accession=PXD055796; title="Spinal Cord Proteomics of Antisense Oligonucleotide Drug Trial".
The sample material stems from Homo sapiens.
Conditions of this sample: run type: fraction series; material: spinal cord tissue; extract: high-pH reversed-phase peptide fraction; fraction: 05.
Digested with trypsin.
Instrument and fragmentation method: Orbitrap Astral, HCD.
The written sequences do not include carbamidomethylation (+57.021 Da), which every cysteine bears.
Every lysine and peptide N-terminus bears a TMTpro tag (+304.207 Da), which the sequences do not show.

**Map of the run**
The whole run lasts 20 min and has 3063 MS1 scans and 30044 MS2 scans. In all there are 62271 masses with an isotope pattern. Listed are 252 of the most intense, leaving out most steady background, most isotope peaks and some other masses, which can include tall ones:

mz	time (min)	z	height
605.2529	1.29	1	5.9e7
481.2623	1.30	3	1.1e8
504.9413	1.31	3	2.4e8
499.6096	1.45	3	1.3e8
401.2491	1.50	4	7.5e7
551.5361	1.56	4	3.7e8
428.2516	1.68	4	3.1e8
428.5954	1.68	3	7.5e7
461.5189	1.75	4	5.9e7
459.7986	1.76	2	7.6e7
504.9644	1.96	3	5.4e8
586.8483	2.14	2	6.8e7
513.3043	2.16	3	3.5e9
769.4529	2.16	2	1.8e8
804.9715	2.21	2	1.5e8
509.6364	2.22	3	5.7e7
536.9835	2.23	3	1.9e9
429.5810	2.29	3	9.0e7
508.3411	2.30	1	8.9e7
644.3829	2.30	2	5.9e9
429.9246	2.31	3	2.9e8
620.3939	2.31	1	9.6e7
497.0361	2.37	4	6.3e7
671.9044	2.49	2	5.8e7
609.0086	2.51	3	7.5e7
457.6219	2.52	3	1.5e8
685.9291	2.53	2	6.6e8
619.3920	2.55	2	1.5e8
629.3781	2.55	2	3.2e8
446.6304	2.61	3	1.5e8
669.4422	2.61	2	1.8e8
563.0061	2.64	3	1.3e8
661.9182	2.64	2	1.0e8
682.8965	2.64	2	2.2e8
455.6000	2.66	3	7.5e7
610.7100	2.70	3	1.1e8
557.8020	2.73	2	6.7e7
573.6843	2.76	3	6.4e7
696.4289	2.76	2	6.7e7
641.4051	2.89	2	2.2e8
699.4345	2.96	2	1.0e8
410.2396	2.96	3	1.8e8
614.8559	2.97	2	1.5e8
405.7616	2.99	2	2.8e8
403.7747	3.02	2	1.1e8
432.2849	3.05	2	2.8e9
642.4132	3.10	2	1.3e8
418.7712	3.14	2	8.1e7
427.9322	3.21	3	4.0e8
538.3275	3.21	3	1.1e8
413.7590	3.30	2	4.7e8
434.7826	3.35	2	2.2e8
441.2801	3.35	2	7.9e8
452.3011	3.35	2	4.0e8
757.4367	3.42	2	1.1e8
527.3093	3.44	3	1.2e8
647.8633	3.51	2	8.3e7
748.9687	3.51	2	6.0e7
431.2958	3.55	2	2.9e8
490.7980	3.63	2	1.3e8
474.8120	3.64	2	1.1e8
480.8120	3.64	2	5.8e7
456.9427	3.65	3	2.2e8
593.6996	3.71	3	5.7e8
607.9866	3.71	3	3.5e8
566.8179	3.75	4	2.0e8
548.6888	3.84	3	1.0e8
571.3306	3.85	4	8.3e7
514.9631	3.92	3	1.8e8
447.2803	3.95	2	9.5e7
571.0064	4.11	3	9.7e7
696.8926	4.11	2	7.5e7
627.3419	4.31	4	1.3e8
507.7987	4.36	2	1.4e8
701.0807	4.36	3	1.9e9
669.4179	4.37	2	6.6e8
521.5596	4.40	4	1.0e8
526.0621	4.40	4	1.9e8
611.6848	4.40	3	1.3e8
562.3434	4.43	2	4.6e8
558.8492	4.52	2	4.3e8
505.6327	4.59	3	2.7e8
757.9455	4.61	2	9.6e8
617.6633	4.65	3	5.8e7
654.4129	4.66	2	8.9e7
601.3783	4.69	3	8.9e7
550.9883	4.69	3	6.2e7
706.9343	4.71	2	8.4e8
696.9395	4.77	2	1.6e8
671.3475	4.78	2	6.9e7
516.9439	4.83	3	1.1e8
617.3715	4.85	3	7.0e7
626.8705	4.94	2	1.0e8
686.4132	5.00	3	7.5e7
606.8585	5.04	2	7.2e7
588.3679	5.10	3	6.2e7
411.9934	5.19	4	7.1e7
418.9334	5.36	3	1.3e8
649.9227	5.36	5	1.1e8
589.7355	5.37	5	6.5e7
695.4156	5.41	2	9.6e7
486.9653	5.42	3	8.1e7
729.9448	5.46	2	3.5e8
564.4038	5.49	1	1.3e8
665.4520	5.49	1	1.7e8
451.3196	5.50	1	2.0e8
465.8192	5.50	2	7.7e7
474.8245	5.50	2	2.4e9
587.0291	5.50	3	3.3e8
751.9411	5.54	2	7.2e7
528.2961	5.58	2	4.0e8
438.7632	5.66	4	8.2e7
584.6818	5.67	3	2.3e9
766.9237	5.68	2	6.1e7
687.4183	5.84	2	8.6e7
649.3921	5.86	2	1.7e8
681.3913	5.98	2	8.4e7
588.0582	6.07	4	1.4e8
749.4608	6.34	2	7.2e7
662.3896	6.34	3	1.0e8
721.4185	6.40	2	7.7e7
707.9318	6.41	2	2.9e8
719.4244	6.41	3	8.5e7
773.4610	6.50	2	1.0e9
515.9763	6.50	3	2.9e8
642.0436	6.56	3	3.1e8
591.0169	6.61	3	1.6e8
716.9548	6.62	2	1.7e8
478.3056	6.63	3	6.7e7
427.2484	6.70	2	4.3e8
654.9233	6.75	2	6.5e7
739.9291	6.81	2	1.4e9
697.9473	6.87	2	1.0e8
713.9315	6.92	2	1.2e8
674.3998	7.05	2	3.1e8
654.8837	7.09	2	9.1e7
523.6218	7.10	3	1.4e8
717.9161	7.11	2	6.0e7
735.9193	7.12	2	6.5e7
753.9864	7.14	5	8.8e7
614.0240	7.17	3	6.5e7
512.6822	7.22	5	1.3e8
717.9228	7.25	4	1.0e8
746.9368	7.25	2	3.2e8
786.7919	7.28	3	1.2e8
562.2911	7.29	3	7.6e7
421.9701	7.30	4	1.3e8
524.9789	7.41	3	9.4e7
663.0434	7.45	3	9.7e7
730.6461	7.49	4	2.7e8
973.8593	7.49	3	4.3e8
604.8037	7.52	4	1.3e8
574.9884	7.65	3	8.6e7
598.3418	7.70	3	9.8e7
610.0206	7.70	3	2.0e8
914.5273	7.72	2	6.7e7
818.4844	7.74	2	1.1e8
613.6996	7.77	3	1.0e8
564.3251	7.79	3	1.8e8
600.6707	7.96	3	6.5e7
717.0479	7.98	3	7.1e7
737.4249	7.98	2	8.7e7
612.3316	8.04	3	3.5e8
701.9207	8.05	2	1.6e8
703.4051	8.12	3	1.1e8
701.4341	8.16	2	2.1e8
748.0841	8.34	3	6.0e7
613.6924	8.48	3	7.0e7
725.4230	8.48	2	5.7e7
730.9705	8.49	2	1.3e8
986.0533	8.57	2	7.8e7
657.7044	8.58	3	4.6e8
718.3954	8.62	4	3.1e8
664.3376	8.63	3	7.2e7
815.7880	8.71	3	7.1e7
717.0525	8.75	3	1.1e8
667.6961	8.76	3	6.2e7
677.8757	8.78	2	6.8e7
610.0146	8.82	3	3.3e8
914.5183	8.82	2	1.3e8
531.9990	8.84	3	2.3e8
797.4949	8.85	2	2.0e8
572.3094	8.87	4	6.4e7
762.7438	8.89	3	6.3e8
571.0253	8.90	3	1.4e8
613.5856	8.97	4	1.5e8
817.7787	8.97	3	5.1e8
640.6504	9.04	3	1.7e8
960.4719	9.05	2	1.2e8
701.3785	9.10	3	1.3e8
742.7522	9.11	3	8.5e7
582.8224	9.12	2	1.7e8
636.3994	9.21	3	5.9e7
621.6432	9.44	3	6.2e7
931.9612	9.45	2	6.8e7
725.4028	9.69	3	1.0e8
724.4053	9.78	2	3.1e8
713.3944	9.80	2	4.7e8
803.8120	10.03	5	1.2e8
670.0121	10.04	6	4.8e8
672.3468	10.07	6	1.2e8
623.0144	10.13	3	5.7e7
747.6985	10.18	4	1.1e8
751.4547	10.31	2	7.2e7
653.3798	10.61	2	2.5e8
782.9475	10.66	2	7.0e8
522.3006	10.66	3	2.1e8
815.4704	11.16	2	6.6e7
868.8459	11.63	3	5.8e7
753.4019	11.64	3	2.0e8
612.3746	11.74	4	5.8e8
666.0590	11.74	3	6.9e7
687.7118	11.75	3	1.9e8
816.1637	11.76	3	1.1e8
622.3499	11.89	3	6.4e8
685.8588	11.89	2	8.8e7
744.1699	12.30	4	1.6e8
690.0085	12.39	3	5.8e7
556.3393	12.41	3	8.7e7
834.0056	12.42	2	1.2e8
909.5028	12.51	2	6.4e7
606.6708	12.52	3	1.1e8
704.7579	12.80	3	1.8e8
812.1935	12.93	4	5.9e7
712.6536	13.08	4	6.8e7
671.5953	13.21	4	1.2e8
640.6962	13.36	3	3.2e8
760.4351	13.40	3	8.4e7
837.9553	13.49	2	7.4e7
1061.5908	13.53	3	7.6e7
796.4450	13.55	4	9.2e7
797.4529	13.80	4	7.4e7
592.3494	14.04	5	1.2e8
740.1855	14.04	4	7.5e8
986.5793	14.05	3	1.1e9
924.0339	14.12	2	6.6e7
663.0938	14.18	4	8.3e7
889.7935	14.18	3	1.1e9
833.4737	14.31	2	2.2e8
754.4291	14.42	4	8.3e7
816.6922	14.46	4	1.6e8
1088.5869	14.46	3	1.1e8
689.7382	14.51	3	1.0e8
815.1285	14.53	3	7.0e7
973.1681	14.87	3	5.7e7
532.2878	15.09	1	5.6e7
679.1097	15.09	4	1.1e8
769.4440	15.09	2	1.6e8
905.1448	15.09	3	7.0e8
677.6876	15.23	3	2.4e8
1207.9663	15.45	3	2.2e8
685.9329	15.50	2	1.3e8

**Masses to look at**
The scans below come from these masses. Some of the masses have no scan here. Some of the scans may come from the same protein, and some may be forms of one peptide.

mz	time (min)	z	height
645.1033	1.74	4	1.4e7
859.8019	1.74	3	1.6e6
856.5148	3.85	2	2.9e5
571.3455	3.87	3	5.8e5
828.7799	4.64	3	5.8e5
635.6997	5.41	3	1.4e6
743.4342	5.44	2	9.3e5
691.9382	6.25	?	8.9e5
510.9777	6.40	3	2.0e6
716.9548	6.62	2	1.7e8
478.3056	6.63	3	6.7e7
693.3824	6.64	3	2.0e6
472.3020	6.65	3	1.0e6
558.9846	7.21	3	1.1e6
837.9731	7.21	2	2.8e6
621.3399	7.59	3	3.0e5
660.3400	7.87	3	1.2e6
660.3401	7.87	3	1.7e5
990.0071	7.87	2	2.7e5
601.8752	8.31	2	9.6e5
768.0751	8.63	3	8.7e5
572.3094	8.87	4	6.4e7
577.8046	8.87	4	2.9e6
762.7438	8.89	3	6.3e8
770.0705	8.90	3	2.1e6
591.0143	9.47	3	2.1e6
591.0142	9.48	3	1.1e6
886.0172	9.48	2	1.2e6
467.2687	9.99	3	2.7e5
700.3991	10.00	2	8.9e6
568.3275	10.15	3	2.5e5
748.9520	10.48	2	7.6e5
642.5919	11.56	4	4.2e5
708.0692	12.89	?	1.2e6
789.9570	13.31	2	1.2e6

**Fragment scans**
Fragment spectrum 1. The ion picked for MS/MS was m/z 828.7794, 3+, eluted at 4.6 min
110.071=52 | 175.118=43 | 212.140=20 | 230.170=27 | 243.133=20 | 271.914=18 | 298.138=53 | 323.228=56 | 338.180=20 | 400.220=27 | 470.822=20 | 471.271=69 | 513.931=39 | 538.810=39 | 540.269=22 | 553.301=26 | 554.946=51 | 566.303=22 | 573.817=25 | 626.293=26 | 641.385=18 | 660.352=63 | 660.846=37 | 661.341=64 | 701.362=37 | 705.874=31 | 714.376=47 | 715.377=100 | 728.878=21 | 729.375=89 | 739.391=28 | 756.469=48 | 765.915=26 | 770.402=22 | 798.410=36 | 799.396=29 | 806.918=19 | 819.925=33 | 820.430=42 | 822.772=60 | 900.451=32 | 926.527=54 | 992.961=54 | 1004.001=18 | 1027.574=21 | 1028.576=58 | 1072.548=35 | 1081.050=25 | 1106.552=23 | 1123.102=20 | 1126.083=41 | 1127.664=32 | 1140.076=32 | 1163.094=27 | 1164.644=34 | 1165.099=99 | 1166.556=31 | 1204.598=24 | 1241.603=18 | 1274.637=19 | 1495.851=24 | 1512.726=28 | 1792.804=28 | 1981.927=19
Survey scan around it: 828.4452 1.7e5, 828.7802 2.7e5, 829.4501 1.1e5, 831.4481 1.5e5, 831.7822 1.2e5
What each peak is: -
Putative IDs: not identified

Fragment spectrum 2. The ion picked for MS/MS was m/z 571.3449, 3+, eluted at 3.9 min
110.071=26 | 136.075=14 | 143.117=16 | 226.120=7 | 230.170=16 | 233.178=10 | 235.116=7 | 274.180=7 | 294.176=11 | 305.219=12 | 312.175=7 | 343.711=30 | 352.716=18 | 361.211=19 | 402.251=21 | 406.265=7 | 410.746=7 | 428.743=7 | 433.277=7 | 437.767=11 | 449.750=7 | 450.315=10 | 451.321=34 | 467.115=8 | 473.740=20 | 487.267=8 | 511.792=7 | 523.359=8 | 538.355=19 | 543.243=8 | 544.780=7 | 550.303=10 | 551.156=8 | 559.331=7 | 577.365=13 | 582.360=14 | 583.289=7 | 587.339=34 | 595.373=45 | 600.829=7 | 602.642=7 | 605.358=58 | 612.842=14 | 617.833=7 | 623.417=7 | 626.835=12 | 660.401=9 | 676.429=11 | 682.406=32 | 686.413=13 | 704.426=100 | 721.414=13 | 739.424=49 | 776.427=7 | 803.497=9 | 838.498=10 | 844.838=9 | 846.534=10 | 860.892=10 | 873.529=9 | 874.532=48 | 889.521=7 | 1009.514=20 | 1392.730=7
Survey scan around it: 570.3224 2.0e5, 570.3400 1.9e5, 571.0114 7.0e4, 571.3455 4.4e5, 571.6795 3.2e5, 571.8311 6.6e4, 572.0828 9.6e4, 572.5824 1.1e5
What each peak is: y5-H2O^2+ = 361.211 | y6-H2O^2+ = 410.746 | b1 = 433.277 | y1 = 451.321 | y2 = 538.355 | a3 = 577.365 | y3 = 595.373 | b3 = 605.358 | a4 = 676.429 | y4 = 682.406 | b4-H2O = 686.413 | b4 = 704.426 | y5-H2O = 721.414 | y5 = 739.424 | b5 = 803.497 | y6 = 838.498 | a6 = 846.534 | b6 = 874.532
Putative IDs:
#1 QATVVAVGSGSK (prob. 99%)

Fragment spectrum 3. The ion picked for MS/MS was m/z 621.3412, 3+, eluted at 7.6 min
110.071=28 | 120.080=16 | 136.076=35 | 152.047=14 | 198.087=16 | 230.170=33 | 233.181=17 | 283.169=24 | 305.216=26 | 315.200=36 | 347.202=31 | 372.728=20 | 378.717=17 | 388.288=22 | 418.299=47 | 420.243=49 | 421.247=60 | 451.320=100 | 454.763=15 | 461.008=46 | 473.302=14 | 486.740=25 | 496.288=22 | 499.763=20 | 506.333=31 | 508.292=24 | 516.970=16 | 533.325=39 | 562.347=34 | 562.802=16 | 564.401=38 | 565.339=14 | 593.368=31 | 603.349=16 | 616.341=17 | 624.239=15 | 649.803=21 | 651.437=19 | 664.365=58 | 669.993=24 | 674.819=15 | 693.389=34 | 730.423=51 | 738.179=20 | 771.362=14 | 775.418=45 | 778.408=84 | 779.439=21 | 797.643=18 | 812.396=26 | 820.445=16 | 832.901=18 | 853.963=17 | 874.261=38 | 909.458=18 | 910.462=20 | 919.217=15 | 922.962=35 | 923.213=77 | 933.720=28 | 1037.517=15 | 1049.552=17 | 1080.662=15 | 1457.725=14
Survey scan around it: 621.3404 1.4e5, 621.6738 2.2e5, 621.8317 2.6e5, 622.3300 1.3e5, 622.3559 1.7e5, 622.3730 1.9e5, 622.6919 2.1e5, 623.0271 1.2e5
What each peak is: whole tag = 305.216 | b1 = 420.243 | y1 = 451.320 | b2 = 533.325 | y2 = 564.401 | y3 = 651.437 | b3 = 664.365 | b4 = 778.408 | b5 = 909.458 | b5 iso1 = 910.462 | b6 = 1037.517
Putative IDs:
#1 DLMNMQSSSLK (prob. 99%)

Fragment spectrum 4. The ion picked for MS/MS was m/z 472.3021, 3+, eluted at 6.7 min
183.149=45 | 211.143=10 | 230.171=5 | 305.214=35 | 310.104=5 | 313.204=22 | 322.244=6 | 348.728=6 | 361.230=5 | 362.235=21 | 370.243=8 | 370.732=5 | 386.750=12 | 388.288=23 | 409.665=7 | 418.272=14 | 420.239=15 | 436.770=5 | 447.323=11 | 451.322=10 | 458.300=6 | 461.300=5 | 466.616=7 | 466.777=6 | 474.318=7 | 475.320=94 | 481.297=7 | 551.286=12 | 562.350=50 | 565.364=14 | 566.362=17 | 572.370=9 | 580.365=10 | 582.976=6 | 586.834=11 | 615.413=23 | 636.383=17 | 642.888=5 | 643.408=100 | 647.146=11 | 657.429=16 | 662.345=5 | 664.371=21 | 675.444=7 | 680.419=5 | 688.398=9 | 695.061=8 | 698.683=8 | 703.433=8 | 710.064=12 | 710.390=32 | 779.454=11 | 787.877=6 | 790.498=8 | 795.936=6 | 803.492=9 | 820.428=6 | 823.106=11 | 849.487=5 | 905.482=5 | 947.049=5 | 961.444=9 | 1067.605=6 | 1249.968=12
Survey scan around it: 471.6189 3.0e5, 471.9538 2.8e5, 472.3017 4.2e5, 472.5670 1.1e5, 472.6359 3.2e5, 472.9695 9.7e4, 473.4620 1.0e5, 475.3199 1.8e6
What each peak is: whole tag = 305.214 | b1 = 362.235 | y4^2+ = 386.750 | a2 = 447.323 | y1 = 451.322 | b2 = 475.320 | y2 = 562.350 | b3 = 572.370 | a4 = 615.413 | b4 = 643.408 | y3-H2O = 657.429 | y3 = 675.444
Putative IDs:
#1 GLPAPIE(-18.01)K (prob. 80%)

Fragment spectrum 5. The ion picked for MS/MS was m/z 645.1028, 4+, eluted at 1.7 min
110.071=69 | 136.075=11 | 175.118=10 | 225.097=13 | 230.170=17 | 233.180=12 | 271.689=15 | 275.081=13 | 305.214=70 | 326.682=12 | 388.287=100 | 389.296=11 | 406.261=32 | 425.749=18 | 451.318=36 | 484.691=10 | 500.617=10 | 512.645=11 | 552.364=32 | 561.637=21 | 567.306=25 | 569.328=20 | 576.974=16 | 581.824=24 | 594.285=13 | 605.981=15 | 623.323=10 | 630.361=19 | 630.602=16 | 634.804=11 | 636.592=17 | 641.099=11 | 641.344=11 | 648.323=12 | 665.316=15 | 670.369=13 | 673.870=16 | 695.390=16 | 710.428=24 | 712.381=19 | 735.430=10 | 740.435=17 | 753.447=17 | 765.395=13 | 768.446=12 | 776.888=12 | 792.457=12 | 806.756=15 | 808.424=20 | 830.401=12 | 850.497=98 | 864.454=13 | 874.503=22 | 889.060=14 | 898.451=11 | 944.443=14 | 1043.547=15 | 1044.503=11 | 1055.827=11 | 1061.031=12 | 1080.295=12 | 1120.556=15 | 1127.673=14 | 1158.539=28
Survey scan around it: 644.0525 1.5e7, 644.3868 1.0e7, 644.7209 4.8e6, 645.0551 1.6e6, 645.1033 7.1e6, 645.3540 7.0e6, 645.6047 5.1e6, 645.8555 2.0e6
What each peak is: imm H = 110.071 | imm Y = 136.075 | whole tag = 305.214 | b1 = 406.261 | y5^2+ = 425.749 | y1 = 451.318 | y2 = 552.364 | b2 = 569.328 | b3 = 670.369 | y7^2+ = 710.428 | y4-H2O = 735.430 | y4 = 753.447 | b4 = 830.401 | y5 = 850.497 | b9^2+ = 864.454 | y10^2+ = 874.503 | b5 = 944.443 | b7 = 1158.539
Putative IDs:
#1 TYTCNVDHKPSNTK (prob. 99%)

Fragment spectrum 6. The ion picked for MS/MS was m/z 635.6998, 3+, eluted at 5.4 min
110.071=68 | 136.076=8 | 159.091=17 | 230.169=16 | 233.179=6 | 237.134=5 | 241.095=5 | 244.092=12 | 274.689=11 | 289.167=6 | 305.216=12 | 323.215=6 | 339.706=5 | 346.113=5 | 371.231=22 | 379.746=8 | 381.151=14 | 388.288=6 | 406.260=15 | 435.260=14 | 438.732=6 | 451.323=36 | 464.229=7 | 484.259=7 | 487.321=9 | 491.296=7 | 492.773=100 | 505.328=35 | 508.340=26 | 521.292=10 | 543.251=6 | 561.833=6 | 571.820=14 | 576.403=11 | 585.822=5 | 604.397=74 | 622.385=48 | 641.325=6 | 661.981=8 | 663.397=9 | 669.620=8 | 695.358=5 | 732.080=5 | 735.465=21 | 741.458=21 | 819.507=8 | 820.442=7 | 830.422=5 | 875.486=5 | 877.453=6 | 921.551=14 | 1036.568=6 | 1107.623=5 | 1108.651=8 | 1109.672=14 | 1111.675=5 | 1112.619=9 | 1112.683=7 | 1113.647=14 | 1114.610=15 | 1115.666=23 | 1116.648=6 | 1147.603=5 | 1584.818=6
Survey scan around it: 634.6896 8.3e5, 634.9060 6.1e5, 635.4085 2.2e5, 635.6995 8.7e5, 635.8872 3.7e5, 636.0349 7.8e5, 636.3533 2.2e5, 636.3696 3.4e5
What each peak is: imm H = 110.071 | imm W = 159.091 | internal VH = 237.134 | internal QD = 244.092 | b4^2+ = 371.231 | internal HQD = 381.151 | b1 = 406.260 | b5^2+ = 435.260 | y1 = 451.323 | b6-NH3^2+ = 484.259 | b2-H2O = 487.321 | b6^2+ = 492.773 | b2 = 505.328 | y2 = 508.340 | internal QDWL = 543.251 | a3 = 576.403 | b3 = 604.397 | y3 = 622.385 | y4 = 735.465 | b4 = 741.458 | y5 = 921.551 | y6 = 1036.568 | y7-NH3 = 1147.603
Putative IDs:
#1 TVVHQDWLNGK (prob. 99%)

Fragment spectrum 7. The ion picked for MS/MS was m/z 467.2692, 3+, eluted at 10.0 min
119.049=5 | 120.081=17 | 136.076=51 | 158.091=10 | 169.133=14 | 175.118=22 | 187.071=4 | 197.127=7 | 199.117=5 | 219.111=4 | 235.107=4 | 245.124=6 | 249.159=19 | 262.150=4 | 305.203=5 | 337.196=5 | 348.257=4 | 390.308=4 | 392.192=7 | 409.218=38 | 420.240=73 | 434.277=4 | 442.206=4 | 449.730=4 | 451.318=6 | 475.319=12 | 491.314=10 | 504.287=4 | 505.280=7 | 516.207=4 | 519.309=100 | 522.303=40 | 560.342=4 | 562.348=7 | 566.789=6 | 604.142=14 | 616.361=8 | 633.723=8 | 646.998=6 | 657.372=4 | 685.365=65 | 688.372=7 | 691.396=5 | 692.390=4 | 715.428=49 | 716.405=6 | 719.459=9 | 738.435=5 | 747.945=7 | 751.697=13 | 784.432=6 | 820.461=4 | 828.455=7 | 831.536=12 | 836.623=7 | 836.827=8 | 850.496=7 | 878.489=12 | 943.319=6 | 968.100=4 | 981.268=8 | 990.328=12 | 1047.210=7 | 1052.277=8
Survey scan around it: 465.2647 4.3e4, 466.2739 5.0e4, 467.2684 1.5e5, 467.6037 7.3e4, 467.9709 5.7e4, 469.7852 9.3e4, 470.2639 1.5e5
What each peak is: imm F = 120.081 | imm Y = 136.076 | y1-NH3 = 158.091 | internal VP-CO = 169.133 | y1 = 175.118 | internal VP = 197.127 | internal FS = 235.107 | y2-NH3 = 245.124 | y2 = 262.150 | y3-NH3 = 392.192 | y3 = 409.218 | b1 = 420.240 | a2 = 491.314 | y4-H2O = 504.287 | y4-NH3 = 505.280 | b2 = 519.309 | y4 = 522.303 | b3 = 616.361 | y5 = 685.365 | b4 = 715.428 | y6 = 784.432 | a5 = 850.496 | b5 = 878.489
Putative IDs:
#1 DVPVYLFSR (prob. 99%)

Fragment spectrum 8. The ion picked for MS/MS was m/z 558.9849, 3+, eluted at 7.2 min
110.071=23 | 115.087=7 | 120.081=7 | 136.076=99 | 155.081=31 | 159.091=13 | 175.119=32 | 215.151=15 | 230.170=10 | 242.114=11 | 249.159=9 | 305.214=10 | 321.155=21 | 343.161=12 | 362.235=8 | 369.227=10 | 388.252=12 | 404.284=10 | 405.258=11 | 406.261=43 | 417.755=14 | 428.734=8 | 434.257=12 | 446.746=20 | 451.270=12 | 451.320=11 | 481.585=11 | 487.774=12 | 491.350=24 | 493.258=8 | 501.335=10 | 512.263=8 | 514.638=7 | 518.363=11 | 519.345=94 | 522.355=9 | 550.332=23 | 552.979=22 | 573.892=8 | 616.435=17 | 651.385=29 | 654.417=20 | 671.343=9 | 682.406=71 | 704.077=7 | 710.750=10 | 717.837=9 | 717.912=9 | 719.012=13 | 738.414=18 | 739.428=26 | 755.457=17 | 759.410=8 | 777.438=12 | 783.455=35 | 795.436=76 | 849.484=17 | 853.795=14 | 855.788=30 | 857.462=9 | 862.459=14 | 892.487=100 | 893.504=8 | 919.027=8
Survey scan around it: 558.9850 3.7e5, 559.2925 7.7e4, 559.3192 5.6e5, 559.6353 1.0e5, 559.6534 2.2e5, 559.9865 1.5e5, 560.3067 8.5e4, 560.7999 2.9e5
What each peak is: imm Y = 136.076 | internal PG = 155.081 | y1 = 175.119 | internal PGS = 242.114 | whole tag = 305.214 | y2-NH3 = 321.155 | internal TPGS = 343.161 | b1 = 406.261 | y8^2+ = 446.746 | y3 = 451.270 | a2 = 491.350 | b2-H2O = 501.335 | b2 = 519.345 | y4 = 550.332 | precursor-H2O^3+ = 552.979 | y5 = 651.385 | a3 = 654.417 | b3 = 682.406 | y6 = 738.414 | a4 = 755.457 | b4 = 783.455 | y7 = 795.436 | y8 = 892.487
Putative IDs:
#1 TIYTPGSTVLYR (prob. 99%)

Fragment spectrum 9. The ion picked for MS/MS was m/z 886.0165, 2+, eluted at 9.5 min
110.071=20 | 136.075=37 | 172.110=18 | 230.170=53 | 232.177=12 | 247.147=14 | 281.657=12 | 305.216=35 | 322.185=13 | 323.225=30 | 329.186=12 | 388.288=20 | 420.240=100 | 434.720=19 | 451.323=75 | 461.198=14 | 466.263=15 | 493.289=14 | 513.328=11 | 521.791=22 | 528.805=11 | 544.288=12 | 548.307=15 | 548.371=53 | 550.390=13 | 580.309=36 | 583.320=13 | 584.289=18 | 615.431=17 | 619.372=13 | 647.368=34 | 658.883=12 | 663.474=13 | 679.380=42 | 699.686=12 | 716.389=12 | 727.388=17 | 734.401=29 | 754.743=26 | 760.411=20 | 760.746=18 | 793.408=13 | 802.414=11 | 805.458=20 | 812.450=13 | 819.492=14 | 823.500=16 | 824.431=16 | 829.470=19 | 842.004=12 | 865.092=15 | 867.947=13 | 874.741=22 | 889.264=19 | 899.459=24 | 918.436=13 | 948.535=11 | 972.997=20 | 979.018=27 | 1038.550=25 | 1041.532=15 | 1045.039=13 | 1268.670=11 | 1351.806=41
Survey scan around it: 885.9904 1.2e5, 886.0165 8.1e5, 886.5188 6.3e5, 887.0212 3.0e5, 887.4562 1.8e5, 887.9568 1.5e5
What each peak is: whole tag = 305.216 | b1 = 420.240 | y1 = 451.323 | b2 = 548.307 | y2 = 550.390 | a3 = 619.372 | b3 = 647.368 | y3 = 663.474 | b4-H2O = 716.389 | b4 = 734.401 | y4 = 823.500 | b5-H2O = 829.470 | b6 = 948.535 | y9 = 1351.806
Putative IDs:
#1 N(+0.98)QVSLTCLVK (prob. 99%)

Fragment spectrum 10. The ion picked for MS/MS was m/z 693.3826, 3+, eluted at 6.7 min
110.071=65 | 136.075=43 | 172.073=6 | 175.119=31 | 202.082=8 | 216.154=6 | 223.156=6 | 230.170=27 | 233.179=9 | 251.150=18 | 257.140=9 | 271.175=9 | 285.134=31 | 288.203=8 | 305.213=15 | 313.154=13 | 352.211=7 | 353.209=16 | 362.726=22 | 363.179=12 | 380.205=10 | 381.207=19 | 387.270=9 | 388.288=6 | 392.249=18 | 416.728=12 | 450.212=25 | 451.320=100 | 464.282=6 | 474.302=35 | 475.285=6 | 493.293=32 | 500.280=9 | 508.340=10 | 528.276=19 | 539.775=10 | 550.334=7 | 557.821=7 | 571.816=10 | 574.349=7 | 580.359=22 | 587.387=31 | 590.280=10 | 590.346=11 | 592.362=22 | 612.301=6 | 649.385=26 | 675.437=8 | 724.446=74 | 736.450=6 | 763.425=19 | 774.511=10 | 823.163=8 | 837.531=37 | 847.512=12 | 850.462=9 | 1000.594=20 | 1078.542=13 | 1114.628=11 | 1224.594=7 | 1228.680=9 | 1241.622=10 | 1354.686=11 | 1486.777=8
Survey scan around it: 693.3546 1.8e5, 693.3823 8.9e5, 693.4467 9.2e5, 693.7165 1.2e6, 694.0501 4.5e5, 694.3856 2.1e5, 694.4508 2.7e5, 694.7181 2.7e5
What each peak is: imm H = 110.071 | imm Y = 136.075 | internal GN = 172.073 | y1 = 175.119 | internal NS = 202.082 | internal LH-CO = 223.156 | internal LH = 251.150 | y2-NH3 = 271.175 | y2 = 288.203 | whole tag = 305.213 | y6^2+ = 362.726 | y3 = 387.270 | b1 = 392.249 | y4 = 474.302 | b2-H2O = 475.285 | b2 = 493.293 | y9^2+ = 557.821 | b3-H2O = 574.349 | y5 = 587.387 | b3 = 592.362 | b4 = 649.385 | y6 = 724.446 | b5 = 763.425 | y7 = 837.531 | b6 = 850.462 | y8 = 1000.594 | b8 = 1078.542 | y9 = 1114.628 | y10 = 1228.680 | b10 = 1354.686 | y13 = 1486.777
Putative IDs:
#1 STVGNSNNYLHLSVLR (prob. 99%)

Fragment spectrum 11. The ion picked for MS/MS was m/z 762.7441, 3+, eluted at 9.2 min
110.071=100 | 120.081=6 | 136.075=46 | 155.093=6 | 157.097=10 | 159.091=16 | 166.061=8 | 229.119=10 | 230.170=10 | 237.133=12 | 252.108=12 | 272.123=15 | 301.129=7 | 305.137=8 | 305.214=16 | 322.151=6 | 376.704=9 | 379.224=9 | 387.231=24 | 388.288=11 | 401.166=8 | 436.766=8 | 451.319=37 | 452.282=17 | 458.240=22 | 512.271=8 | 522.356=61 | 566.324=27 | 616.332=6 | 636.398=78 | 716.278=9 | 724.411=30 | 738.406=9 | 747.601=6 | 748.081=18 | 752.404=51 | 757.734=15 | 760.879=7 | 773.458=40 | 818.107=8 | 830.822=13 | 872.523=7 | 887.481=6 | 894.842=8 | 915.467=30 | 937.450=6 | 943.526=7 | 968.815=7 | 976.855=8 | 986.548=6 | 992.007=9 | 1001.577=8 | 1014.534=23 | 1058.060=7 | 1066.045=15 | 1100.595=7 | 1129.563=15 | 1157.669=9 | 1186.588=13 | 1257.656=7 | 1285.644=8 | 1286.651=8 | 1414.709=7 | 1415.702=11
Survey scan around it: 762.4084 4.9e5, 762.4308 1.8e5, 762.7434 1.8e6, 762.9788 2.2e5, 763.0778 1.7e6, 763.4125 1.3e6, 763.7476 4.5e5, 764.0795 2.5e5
What each peak is: imm H = 110.071 | imm F = 120.081 | imm Y = 136.075 | internal GV = 157.097 | imm W = 159.091 | internal VE = 229.119 | internal VH = 237.133 | internal HN = 252.108 | internal VDG = 272.123 | internal NW = 301.129 | whole tag = 305.214 | y4^2+ = 387.231 | internal DGVE = 401.166 | y5^2+ = 436.766 | y1 = 451.319 | b1 = 452.282 | y2 = 522.356 | b2 = 566.324 | y3 = 636.398 | a3 = 724.411 | b3 = 752.404 | y4 = 773.458 | y5 = 872.523 | b4 = 915.467 | y6 = 1001.577 | b5 = 1014.534 | b6 = 1129.563 | b7 = 1186.588 | a8 = 1257.656 | b8 = 1285.644 | b8 iso1 = 1286.651
Putative IDs:
#1 FNWYVDGVEVHNAK (prob. 99%)

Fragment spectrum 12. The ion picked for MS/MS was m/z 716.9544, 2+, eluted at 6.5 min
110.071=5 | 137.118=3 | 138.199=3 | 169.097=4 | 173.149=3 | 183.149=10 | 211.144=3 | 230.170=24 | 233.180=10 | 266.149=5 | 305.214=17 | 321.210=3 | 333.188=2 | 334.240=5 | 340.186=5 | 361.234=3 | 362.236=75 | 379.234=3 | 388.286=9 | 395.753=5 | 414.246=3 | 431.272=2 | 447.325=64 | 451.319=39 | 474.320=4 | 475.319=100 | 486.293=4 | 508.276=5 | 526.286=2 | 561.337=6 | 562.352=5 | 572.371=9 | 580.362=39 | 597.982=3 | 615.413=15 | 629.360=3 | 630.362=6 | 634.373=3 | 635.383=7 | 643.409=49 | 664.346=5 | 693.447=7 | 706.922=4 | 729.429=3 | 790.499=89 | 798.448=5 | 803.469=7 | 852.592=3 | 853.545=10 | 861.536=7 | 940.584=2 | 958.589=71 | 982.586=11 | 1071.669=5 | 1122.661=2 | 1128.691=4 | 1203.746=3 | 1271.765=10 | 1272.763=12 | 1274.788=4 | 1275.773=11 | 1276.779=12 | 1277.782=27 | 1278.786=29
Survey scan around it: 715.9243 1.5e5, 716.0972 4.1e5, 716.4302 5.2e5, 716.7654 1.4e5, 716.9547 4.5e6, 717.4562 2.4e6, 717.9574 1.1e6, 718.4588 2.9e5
What each peak is: internal PA = 169.097 | internal LP-CO = 183.149 | internal LP = 211.144 | internal PAP = 266.149 | whole tag = 305.214 | a1 = 334.240 | internal PIE = 340.186 | b1 = 362.236 | internal LPAP = 379.234 | y4^2+ = 395.753 | y5^2+ = 431.272 | a2 = 447.325 | y1 = 451.319 | b2 = 475.319 | internal PAPIE = 508.276 | y2-H2O = 562.352 | b3 = 572.371 | y2 = 580.362 | a4 = 615.413 | b4 = 643.409 | y3 = 693.447 | y4 = 790.499 | b6 = 853.545 | y5 = 861.536 | y6-H2O = 940.584 | y6 = 958.589 | b7 = 982.586 | y7 = 1071.669
Putative IDs:
#1 GLPAPIEK (prob. 90%)
#2 GLPAPLEK (prob. 10%)
Mass alone cannot separate the I and L versions.

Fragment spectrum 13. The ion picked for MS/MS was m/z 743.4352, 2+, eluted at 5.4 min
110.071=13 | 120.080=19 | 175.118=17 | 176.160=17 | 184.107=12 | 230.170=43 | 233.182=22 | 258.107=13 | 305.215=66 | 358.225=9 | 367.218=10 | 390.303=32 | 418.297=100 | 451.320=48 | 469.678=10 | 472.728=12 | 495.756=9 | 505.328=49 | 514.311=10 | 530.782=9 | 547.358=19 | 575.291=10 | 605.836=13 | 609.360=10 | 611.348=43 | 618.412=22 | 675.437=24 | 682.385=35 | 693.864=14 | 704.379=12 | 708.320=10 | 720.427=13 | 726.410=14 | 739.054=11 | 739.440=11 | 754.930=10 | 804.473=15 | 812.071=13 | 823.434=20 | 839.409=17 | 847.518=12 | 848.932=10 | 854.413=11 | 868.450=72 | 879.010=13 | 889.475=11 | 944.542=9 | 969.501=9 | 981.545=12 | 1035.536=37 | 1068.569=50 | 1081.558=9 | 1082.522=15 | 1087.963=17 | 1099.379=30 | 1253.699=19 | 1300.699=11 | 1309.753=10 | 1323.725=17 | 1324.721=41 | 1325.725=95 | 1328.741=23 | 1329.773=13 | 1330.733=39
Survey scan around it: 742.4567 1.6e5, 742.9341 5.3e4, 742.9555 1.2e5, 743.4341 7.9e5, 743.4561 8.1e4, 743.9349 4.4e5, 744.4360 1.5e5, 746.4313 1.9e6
What each peak is: internal GEA = 258.107 | whole tag = 305.215 | a1 = 390.303 | b1 = 418.297 | y1 = 451.320 | b2 = 505.328 | y2 = 611.348 | b3 = 618.412 | b4 = 675.437 | y3 = 682.385 | b5 = 804.473 | y5 = 868.450 | y6 = 981.545 | b7 = 1035.536 | y7 = 1068.569
Putative IDs:
#1 ISLGEACK (prob. 99%)

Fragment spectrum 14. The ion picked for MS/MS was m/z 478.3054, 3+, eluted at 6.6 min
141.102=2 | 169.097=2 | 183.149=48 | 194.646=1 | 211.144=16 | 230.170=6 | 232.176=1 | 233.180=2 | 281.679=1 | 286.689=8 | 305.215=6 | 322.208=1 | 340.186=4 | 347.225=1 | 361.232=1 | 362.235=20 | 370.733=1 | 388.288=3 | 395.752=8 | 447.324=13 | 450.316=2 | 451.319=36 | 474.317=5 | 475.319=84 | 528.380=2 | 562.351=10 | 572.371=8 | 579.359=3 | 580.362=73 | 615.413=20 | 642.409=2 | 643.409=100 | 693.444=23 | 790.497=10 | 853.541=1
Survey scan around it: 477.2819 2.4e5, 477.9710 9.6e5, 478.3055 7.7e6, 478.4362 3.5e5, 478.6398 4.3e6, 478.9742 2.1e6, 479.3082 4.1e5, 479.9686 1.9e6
The same neutral mass as scan 12, in a different charge state and at about the same time. The peaks in common include scan 12's b3, b4, b6, y1, y2, y3, y4 and y4^2+.
What each peak is: internal PA-CO = 141.102 | internal PA = 169.097 | internal LP-CO = 183.149 | internal LP = 211.144 | y2-H2O^2+ = 281.679 | whole tag = 305.215 | internal PIE = 340.186 | y3^2+ = 347.225 | b1 = 362.235 | y4^2+ = 395.752 | a2 = 447.324 | y1 = 451.319 | b2 = 475.319 | y2-H2O = 562.351 | b3 = 572.371 | y2 = 580.362 | a4 = 615.413 | b4 = 643.409 | y3 = 693.444 | y4 = 790.497 | b6 = 853.541
Putative IDs:
#1 GLPAPIEK (prob. 90%)
#2 GLPAPLEK (prob. 10%)
Mass alone cannot separate the I and L versions.

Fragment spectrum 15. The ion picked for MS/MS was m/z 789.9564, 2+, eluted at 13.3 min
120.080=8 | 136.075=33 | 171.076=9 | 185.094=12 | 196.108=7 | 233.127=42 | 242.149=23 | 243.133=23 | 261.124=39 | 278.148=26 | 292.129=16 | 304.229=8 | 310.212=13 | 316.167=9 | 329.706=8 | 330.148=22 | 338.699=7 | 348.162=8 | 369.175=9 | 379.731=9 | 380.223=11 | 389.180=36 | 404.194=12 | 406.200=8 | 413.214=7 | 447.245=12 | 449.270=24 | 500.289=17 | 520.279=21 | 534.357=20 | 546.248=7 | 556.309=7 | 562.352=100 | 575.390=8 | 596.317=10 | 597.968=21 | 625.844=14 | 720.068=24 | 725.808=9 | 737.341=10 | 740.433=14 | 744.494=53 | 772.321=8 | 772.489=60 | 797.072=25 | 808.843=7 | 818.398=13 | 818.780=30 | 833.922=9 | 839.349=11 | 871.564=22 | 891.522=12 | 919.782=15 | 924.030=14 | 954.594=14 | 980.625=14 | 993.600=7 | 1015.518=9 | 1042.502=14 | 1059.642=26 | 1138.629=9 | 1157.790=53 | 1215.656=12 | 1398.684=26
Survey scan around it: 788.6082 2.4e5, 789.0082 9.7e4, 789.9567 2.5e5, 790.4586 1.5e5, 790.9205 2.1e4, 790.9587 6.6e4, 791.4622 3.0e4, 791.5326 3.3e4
What each peak is: imm Y = 136.075 | y2-H2O = 242.149 | y2-NH3 = 243.133 | internal PIV = 310.212 | y3-NH3 = 406.200 | b2 = 449.270 | y4 = 520.279 | a3 = 534.357 | b3 = 562.352 | a5 = 744.494 | b5 = 772.489 | b6 = 871.564 | b7-H2O = 954.594 | b8 = 1059.642
Putative IDs:
#1 SGIPIVTSPYQI (prob. 75%)

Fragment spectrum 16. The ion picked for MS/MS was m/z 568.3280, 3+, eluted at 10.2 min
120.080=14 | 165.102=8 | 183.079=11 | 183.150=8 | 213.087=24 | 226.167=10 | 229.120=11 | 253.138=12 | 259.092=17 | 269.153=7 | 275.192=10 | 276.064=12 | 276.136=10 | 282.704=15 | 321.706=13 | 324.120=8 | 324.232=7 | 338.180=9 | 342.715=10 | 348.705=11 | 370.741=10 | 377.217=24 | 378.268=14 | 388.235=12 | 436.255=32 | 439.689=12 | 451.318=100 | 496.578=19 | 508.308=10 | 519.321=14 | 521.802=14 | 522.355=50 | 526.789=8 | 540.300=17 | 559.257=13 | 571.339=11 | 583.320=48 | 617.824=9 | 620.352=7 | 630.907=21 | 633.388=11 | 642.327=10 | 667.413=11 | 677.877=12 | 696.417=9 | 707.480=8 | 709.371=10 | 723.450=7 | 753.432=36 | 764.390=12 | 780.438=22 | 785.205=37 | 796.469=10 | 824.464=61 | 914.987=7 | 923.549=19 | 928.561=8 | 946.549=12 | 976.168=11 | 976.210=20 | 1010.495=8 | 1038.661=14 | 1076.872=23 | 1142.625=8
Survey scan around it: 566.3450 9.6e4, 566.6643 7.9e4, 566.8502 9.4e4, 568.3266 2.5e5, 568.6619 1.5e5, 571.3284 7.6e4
What each peak is: imm F = 120.080 | y1^2+ = 226.167 | b1 = 436.255 | y1 = 451.318 | y2 = 522.355 | b2 = 583.320 | y3-H2O = 633.388 | b3 = 696.417 | b4 = 753.432 | y4 = 780.438 | a5 = 796.469 | b5 = 824.464 | b6 = 923.549
Putative IDs:
#1 MFLGAVEEAK (prob. 99%)

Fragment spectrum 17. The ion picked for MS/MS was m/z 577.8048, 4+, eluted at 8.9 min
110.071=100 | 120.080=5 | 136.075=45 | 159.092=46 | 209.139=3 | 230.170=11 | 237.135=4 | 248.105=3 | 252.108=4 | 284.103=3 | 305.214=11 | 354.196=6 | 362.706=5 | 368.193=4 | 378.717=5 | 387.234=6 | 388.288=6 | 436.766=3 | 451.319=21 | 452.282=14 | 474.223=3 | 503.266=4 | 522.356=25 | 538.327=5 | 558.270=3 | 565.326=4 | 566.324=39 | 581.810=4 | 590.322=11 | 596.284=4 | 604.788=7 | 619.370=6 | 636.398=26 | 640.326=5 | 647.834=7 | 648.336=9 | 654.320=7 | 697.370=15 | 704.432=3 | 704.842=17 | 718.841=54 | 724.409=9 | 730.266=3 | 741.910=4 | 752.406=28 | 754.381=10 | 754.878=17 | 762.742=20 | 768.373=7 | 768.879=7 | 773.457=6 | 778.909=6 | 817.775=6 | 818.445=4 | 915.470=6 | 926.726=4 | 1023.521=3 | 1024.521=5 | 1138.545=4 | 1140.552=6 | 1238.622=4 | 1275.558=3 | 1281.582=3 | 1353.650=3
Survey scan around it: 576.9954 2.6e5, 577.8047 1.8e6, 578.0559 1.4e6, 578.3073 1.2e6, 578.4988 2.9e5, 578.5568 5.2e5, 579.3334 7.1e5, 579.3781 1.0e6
Against scan 11, this peptide measures about 21.98 Da heavier. Shared peaks include that scan's b3, b4, y1, y2, y3, y4, y4^2+ and y5^2+.
What each peak is: imm H = 110.071 | imm F = 120.080 | imm Y = 136.075 | imm W = 159.092 | internal VH-CO = 209.139 | internal VH = 237.135 | internal HN = 252.108 | whole tag = 305.214 | y4-NH3^2+ = 378.717 | y4^2+ = 387.234 | y5^2+ = 436.766 | y1 = 451.319 | b1 = 452.282 | y2 = 522.356 | a2 = 538.327 | b2 = 566.324 | y8-NH3^2+ = 581.810 | y8^2+ = 590.322 | y3-NH3 = 619.370 | y3 = 636.398 | y9^2+ = 647.834 | y9^2+ iso1 = 648.336 | y10^2+ = 697.370 | a3 = 724.409 | b3 = 752.406 | y4 = 773.457 | y11^2+ = 778.909 | b4 = 915.470
Putative IDs:
#1 FNWYVDGVEVHNAK and a sodium ion in place of a proton (+21.982 Da), position not fixed by the fragments (prob. 90%)

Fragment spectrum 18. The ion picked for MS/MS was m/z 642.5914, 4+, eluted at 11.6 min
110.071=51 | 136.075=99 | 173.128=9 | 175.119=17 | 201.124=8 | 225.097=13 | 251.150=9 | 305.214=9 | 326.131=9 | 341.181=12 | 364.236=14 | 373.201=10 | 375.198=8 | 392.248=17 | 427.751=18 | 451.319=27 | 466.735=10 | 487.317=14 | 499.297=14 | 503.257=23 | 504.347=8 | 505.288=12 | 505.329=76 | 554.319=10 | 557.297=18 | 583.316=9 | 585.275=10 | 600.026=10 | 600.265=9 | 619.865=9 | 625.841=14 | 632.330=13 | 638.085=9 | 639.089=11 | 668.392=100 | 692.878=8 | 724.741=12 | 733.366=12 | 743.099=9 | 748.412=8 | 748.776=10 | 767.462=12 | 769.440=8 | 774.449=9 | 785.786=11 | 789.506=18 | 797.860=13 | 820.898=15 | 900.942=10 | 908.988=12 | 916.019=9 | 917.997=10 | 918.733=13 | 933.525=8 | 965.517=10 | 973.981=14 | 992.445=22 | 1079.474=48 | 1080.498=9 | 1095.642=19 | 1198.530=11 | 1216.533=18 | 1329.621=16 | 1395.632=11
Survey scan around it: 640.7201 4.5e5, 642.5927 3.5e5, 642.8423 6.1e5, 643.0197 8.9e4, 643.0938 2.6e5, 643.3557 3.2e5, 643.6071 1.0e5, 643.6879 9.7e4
What each peak is: imm H = 110.071 | imm Y = 136.075 | internal TV-CO = 173.128 | y1 = 175.119 | internal TV = 201.124 | internal HS = 225.097 | internal LH = 251.150 | whole tag = 305.214 | internal ILH = 364.236 | y3 = 375.198 | b1 = 392.248 | b2-H2O = 487.317 | y4 = 503.257 | b2 = 505.329 | precursor-H2O^4+ = 638.085 | b3 = 668.392 | y6 = 733.366 | b4 = 767.462 | y17^2+ = 900.942 | b15-H2O^2+ = 908.988 | b15^2+ = 917.997 | y9 = 992.445 | y10 = 1079.474 | y11-H2O = 1198.530 | y11 = 1216.533 | y12 = 1329.621
Putative IDs:
#1 SLYVSATVILHSGSDMVQAER (prob. 99%)

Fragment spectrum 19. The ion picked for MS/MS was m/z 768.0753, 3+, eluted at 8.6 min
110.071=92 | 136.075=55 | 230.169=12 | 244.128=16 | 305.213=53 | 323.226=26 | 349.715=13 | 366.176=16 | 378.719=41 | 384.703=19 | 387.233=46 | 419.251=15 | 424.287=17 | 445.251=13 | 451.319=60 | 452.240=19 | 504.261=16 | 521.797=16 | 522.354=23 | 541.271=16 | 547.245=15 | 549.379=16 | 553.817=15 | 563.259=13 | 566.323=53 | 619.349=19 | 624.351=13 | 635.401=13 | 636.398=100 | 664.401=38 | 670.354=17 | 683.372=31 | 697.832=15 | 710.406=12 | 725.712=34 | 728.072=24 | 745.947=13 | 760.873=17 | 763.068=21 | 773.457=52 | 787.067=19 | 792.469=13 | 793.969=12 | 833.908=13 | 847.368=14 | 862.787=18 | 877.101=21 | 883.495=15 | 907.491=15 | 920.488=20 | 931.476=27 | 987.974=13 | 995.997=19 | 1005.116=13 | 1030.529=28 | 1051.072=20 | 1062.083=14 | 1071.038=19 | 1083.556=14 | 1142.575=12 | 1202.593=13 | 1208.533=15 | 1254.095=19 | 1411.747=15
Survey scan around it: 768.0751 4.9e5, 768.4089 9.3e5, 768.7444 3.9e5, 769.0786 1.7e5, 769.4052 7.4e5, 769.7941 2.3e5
Compared with scan 11, this peptide measures about 15.99 Da heavier. The peaks in common include scan 11's b2, y1, y2, y3, y4 and y4^2+. Moved by the same mass: that scan's b4 to 931.476, b5 to 1030.529, b7 to 1202.593.
What each peak is: imm H = 110.071 | imm Y = 136.075 | whole tag = 305.213 | internal EVH = 366.176 | y4-NH3^2+ = 378.719 | y4^2+ = 387.233 | a1 = 424.287 | y1 = 451.319 | y2 = 522.354 | b2 = 566.323 | y3 = 636.398 | y4 = 773.457 | b11^2+ = 833.908 | b4 = 931.476 | b5 = 1030.529 | b7 = 1202.593
Putative IDs:
#1 FNW(+15.99)YVDGVEVHNAK (prob. 75%)

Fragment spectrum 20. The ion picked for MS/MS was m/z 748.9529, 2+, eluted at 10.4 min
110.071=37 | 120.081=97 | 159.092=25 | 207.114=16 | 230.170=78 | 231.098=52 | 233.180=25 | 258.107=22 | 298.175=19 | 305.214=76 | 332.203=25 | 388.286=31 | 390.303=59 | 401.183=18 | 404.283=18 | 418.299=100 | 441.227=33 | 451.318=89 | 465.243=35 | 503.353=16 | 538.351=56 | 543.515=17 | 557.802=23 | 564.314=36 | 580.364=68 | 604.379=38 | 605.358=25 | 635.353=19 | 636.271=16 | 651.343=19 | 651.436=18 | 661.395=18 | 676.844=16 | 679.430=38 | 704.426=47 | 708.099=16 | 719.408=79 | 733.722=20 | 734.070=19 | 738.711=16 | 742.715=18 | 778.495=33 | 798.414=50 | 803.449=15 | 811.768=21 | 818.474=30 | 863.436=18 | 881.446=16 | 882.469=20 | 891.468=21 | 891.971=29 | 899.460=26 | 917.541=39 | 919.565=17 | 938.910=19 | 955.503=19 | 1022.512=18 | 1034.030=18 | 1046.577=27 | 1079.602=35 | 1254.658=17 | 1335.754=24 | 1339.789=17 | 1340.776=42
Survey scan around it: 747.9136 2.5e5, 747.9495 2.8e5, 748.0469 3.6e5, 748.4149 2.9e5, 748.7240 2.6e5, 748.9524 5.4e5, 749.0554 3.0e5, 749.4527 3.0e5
What each peak is: imm W = 159.092 | whole tag = 305.214 | a1 = 390.303 | internal WDV = 401.183 | b1 = 418.299 | y1 = 451.318 | y2 = 580.364 | b2 = 604.379 | y3 = 679.430 | b3 = 719.408 | y4 = 778.495 | b4 = 818.474 | b5 = 917.541 | b6 = 1046.577 | y6 = 1079.602
Putative IDs:
#1 IWDVVEK (prob. 99%)

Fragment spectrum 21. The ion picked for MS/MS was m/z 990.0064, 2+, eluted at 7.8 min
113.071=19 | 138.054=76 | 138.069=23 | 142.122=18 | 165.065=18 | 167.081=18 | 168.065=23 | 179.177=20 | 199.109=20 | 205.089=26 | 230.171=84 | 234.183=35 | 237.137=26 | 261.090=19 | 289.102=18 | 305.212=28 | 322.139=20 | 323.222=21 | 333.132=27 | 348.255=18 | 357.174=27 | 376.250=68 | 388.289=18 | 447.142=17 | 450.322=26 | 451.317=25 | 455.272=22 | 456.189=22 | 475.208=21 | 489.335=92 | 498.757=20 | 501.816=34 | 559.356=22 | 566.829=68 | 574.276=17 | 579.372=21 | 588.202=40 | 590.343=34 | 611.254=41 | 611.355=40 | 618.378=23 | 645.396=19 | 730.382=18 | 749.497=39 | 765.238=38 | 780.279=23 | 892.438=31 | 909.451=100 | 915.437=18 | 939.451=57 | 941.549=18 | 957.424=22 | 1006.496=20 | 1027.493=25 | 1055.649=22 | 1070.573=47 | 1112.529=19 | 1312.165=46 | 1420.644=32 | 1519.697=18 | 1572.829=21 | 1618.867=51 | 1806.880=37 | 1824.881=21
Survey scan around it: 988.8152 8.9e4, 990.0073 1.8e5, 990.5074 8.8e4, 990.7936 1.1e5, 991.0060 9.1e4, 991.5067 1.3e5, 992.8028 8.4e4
What each peak is: whole tag = 305.212 | a1 = 348.255 | b1 = 376.250 | y1 = 451.317 | b2 = 489.335 | y2 = 579.372 | b3 = 618.378 | b5 = 909.451 | b6 = 1006.496 | y6 = 1070.573
Putative IDs:
#1 ALEMCPSCFQK (prob. 99%)

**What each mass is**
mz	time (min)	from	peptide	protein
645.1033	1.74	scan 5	TYTCNVDHKPSNTK	IGHG2 (or a close relative)
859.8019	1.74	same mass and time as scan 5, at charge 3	TYTCNVDHKPSNTK	IGHG2 (or a close relative)
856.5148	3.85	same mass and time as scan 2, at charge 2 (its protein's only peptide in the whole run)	QATVVAVGSGSK	HSPE1 (rests on one peptide)
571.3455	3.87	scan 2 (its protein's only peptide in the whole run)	QATVVAVGSGSK	HSPE1 (rests on one peptide)
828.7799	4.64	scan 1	unknown	-
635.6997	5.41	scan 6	TVVHQDWLNGK	IGHG2
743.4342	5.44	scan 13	ISLGEACK	C3
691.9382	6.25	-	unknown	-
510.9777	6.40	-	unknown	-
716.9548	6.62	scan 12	GLPAPIEK	IGHG2 (or a close relative)
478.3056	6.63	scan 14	GLPAPIEK	IGHG2 (or a close relative)
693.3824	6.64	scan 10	STVGNSNNYLHLSVLR	C3
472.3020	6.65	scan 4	GLPAPIE(-18.01)K (uncertain)	IGHG2 (or a close relative), if the peptide is right
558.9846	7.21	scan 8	TIYTPGSTVLYR	C3
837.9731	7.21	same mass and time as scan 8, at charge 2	TIYTPGSTVLYR	C3
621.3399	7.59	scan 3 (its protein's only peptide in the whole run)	DLMNMQSSSLK	DOP1B (rests on one peptide)
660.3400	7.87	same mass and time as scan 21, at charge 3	ALEMCPSCFQK	TTC1
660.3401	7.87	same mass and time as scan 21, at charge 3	ALEMCPSCFQK	TTC1
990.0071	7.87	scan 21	ALEMCPSCFQK	TTC1
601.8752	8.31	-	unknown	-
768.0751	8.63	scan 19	FNW(+15.99)YVDGVEVHNAK (uncertain)	IGHG2 (or a close relative), if the peptide is right
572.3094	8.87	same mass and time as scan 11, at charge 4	FNWYVDGVEVHNAK	IGHG2 (or a close relative)
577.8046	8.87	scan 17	FNWYVDGVEVHNAK plus a sodium ion in place of a proton (+21.982 Da), site not determined	IGHG2 (or a close relative)
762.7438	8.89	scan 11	FNWYVDGVEVHNAK	IGHG2 (or a close relative)
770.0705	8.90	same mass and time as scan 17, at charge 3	FNWYVDGVEVHNAK plus a sodium ion in place of a proton (+21.982 Da), site not determined	IGHG2 (or a close relative)
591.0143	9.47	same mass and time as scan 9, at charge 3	N(+0.98)QVSLTCLVK	IGHG2 (or a close relative)
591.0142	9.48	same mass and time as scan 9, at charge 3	N(+0.98)QVSLTCLVK	IGHG2 (or a close relative)
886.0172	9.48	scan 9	N(+0.98)QVSLTCLVK	IGHG2 (or a close relative)
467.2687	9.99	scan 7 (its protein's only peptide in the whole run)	DVPVYLFSR	PGM2L1 (rests on one peptide)
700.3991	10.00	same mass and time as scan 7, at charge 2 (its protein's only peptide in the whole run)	DVPVYLFSR	PGM2L1 (rests on one peptide)
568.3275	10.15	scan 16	MFLGAVEEAK	ALDH7A1
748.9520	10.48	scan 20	IWDVVEK	C3
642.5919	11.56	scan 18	SLYVSATVILHSGSDMVQAER	C3
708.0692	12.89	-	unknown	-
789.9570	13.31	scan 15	SGIPIVTSPYQI (uncertain)	C3, if the peptide is right

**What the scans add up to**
- Scans 5, 6, 9, 11, 12, 14 and 17: 5 peptides of Immunoglobulin heavy constant gamma 2 (IGHG2, P01859). These scans cover residues 80-93, 154-167, 186-196, 206-213 and 240-249 of its 395 residues. 4 of the peptides could also come from a close relative. Scans 4 and 19 may belong here too.
- Scans 8, 10, 13, 18 and 20: 5 peptides of Complement C3 (C3, P01024). These scans cover residues 137-148, 323-343, 447-462, 616-622 and 714-721 of its 1663 residues. Scan 15 may belong here too.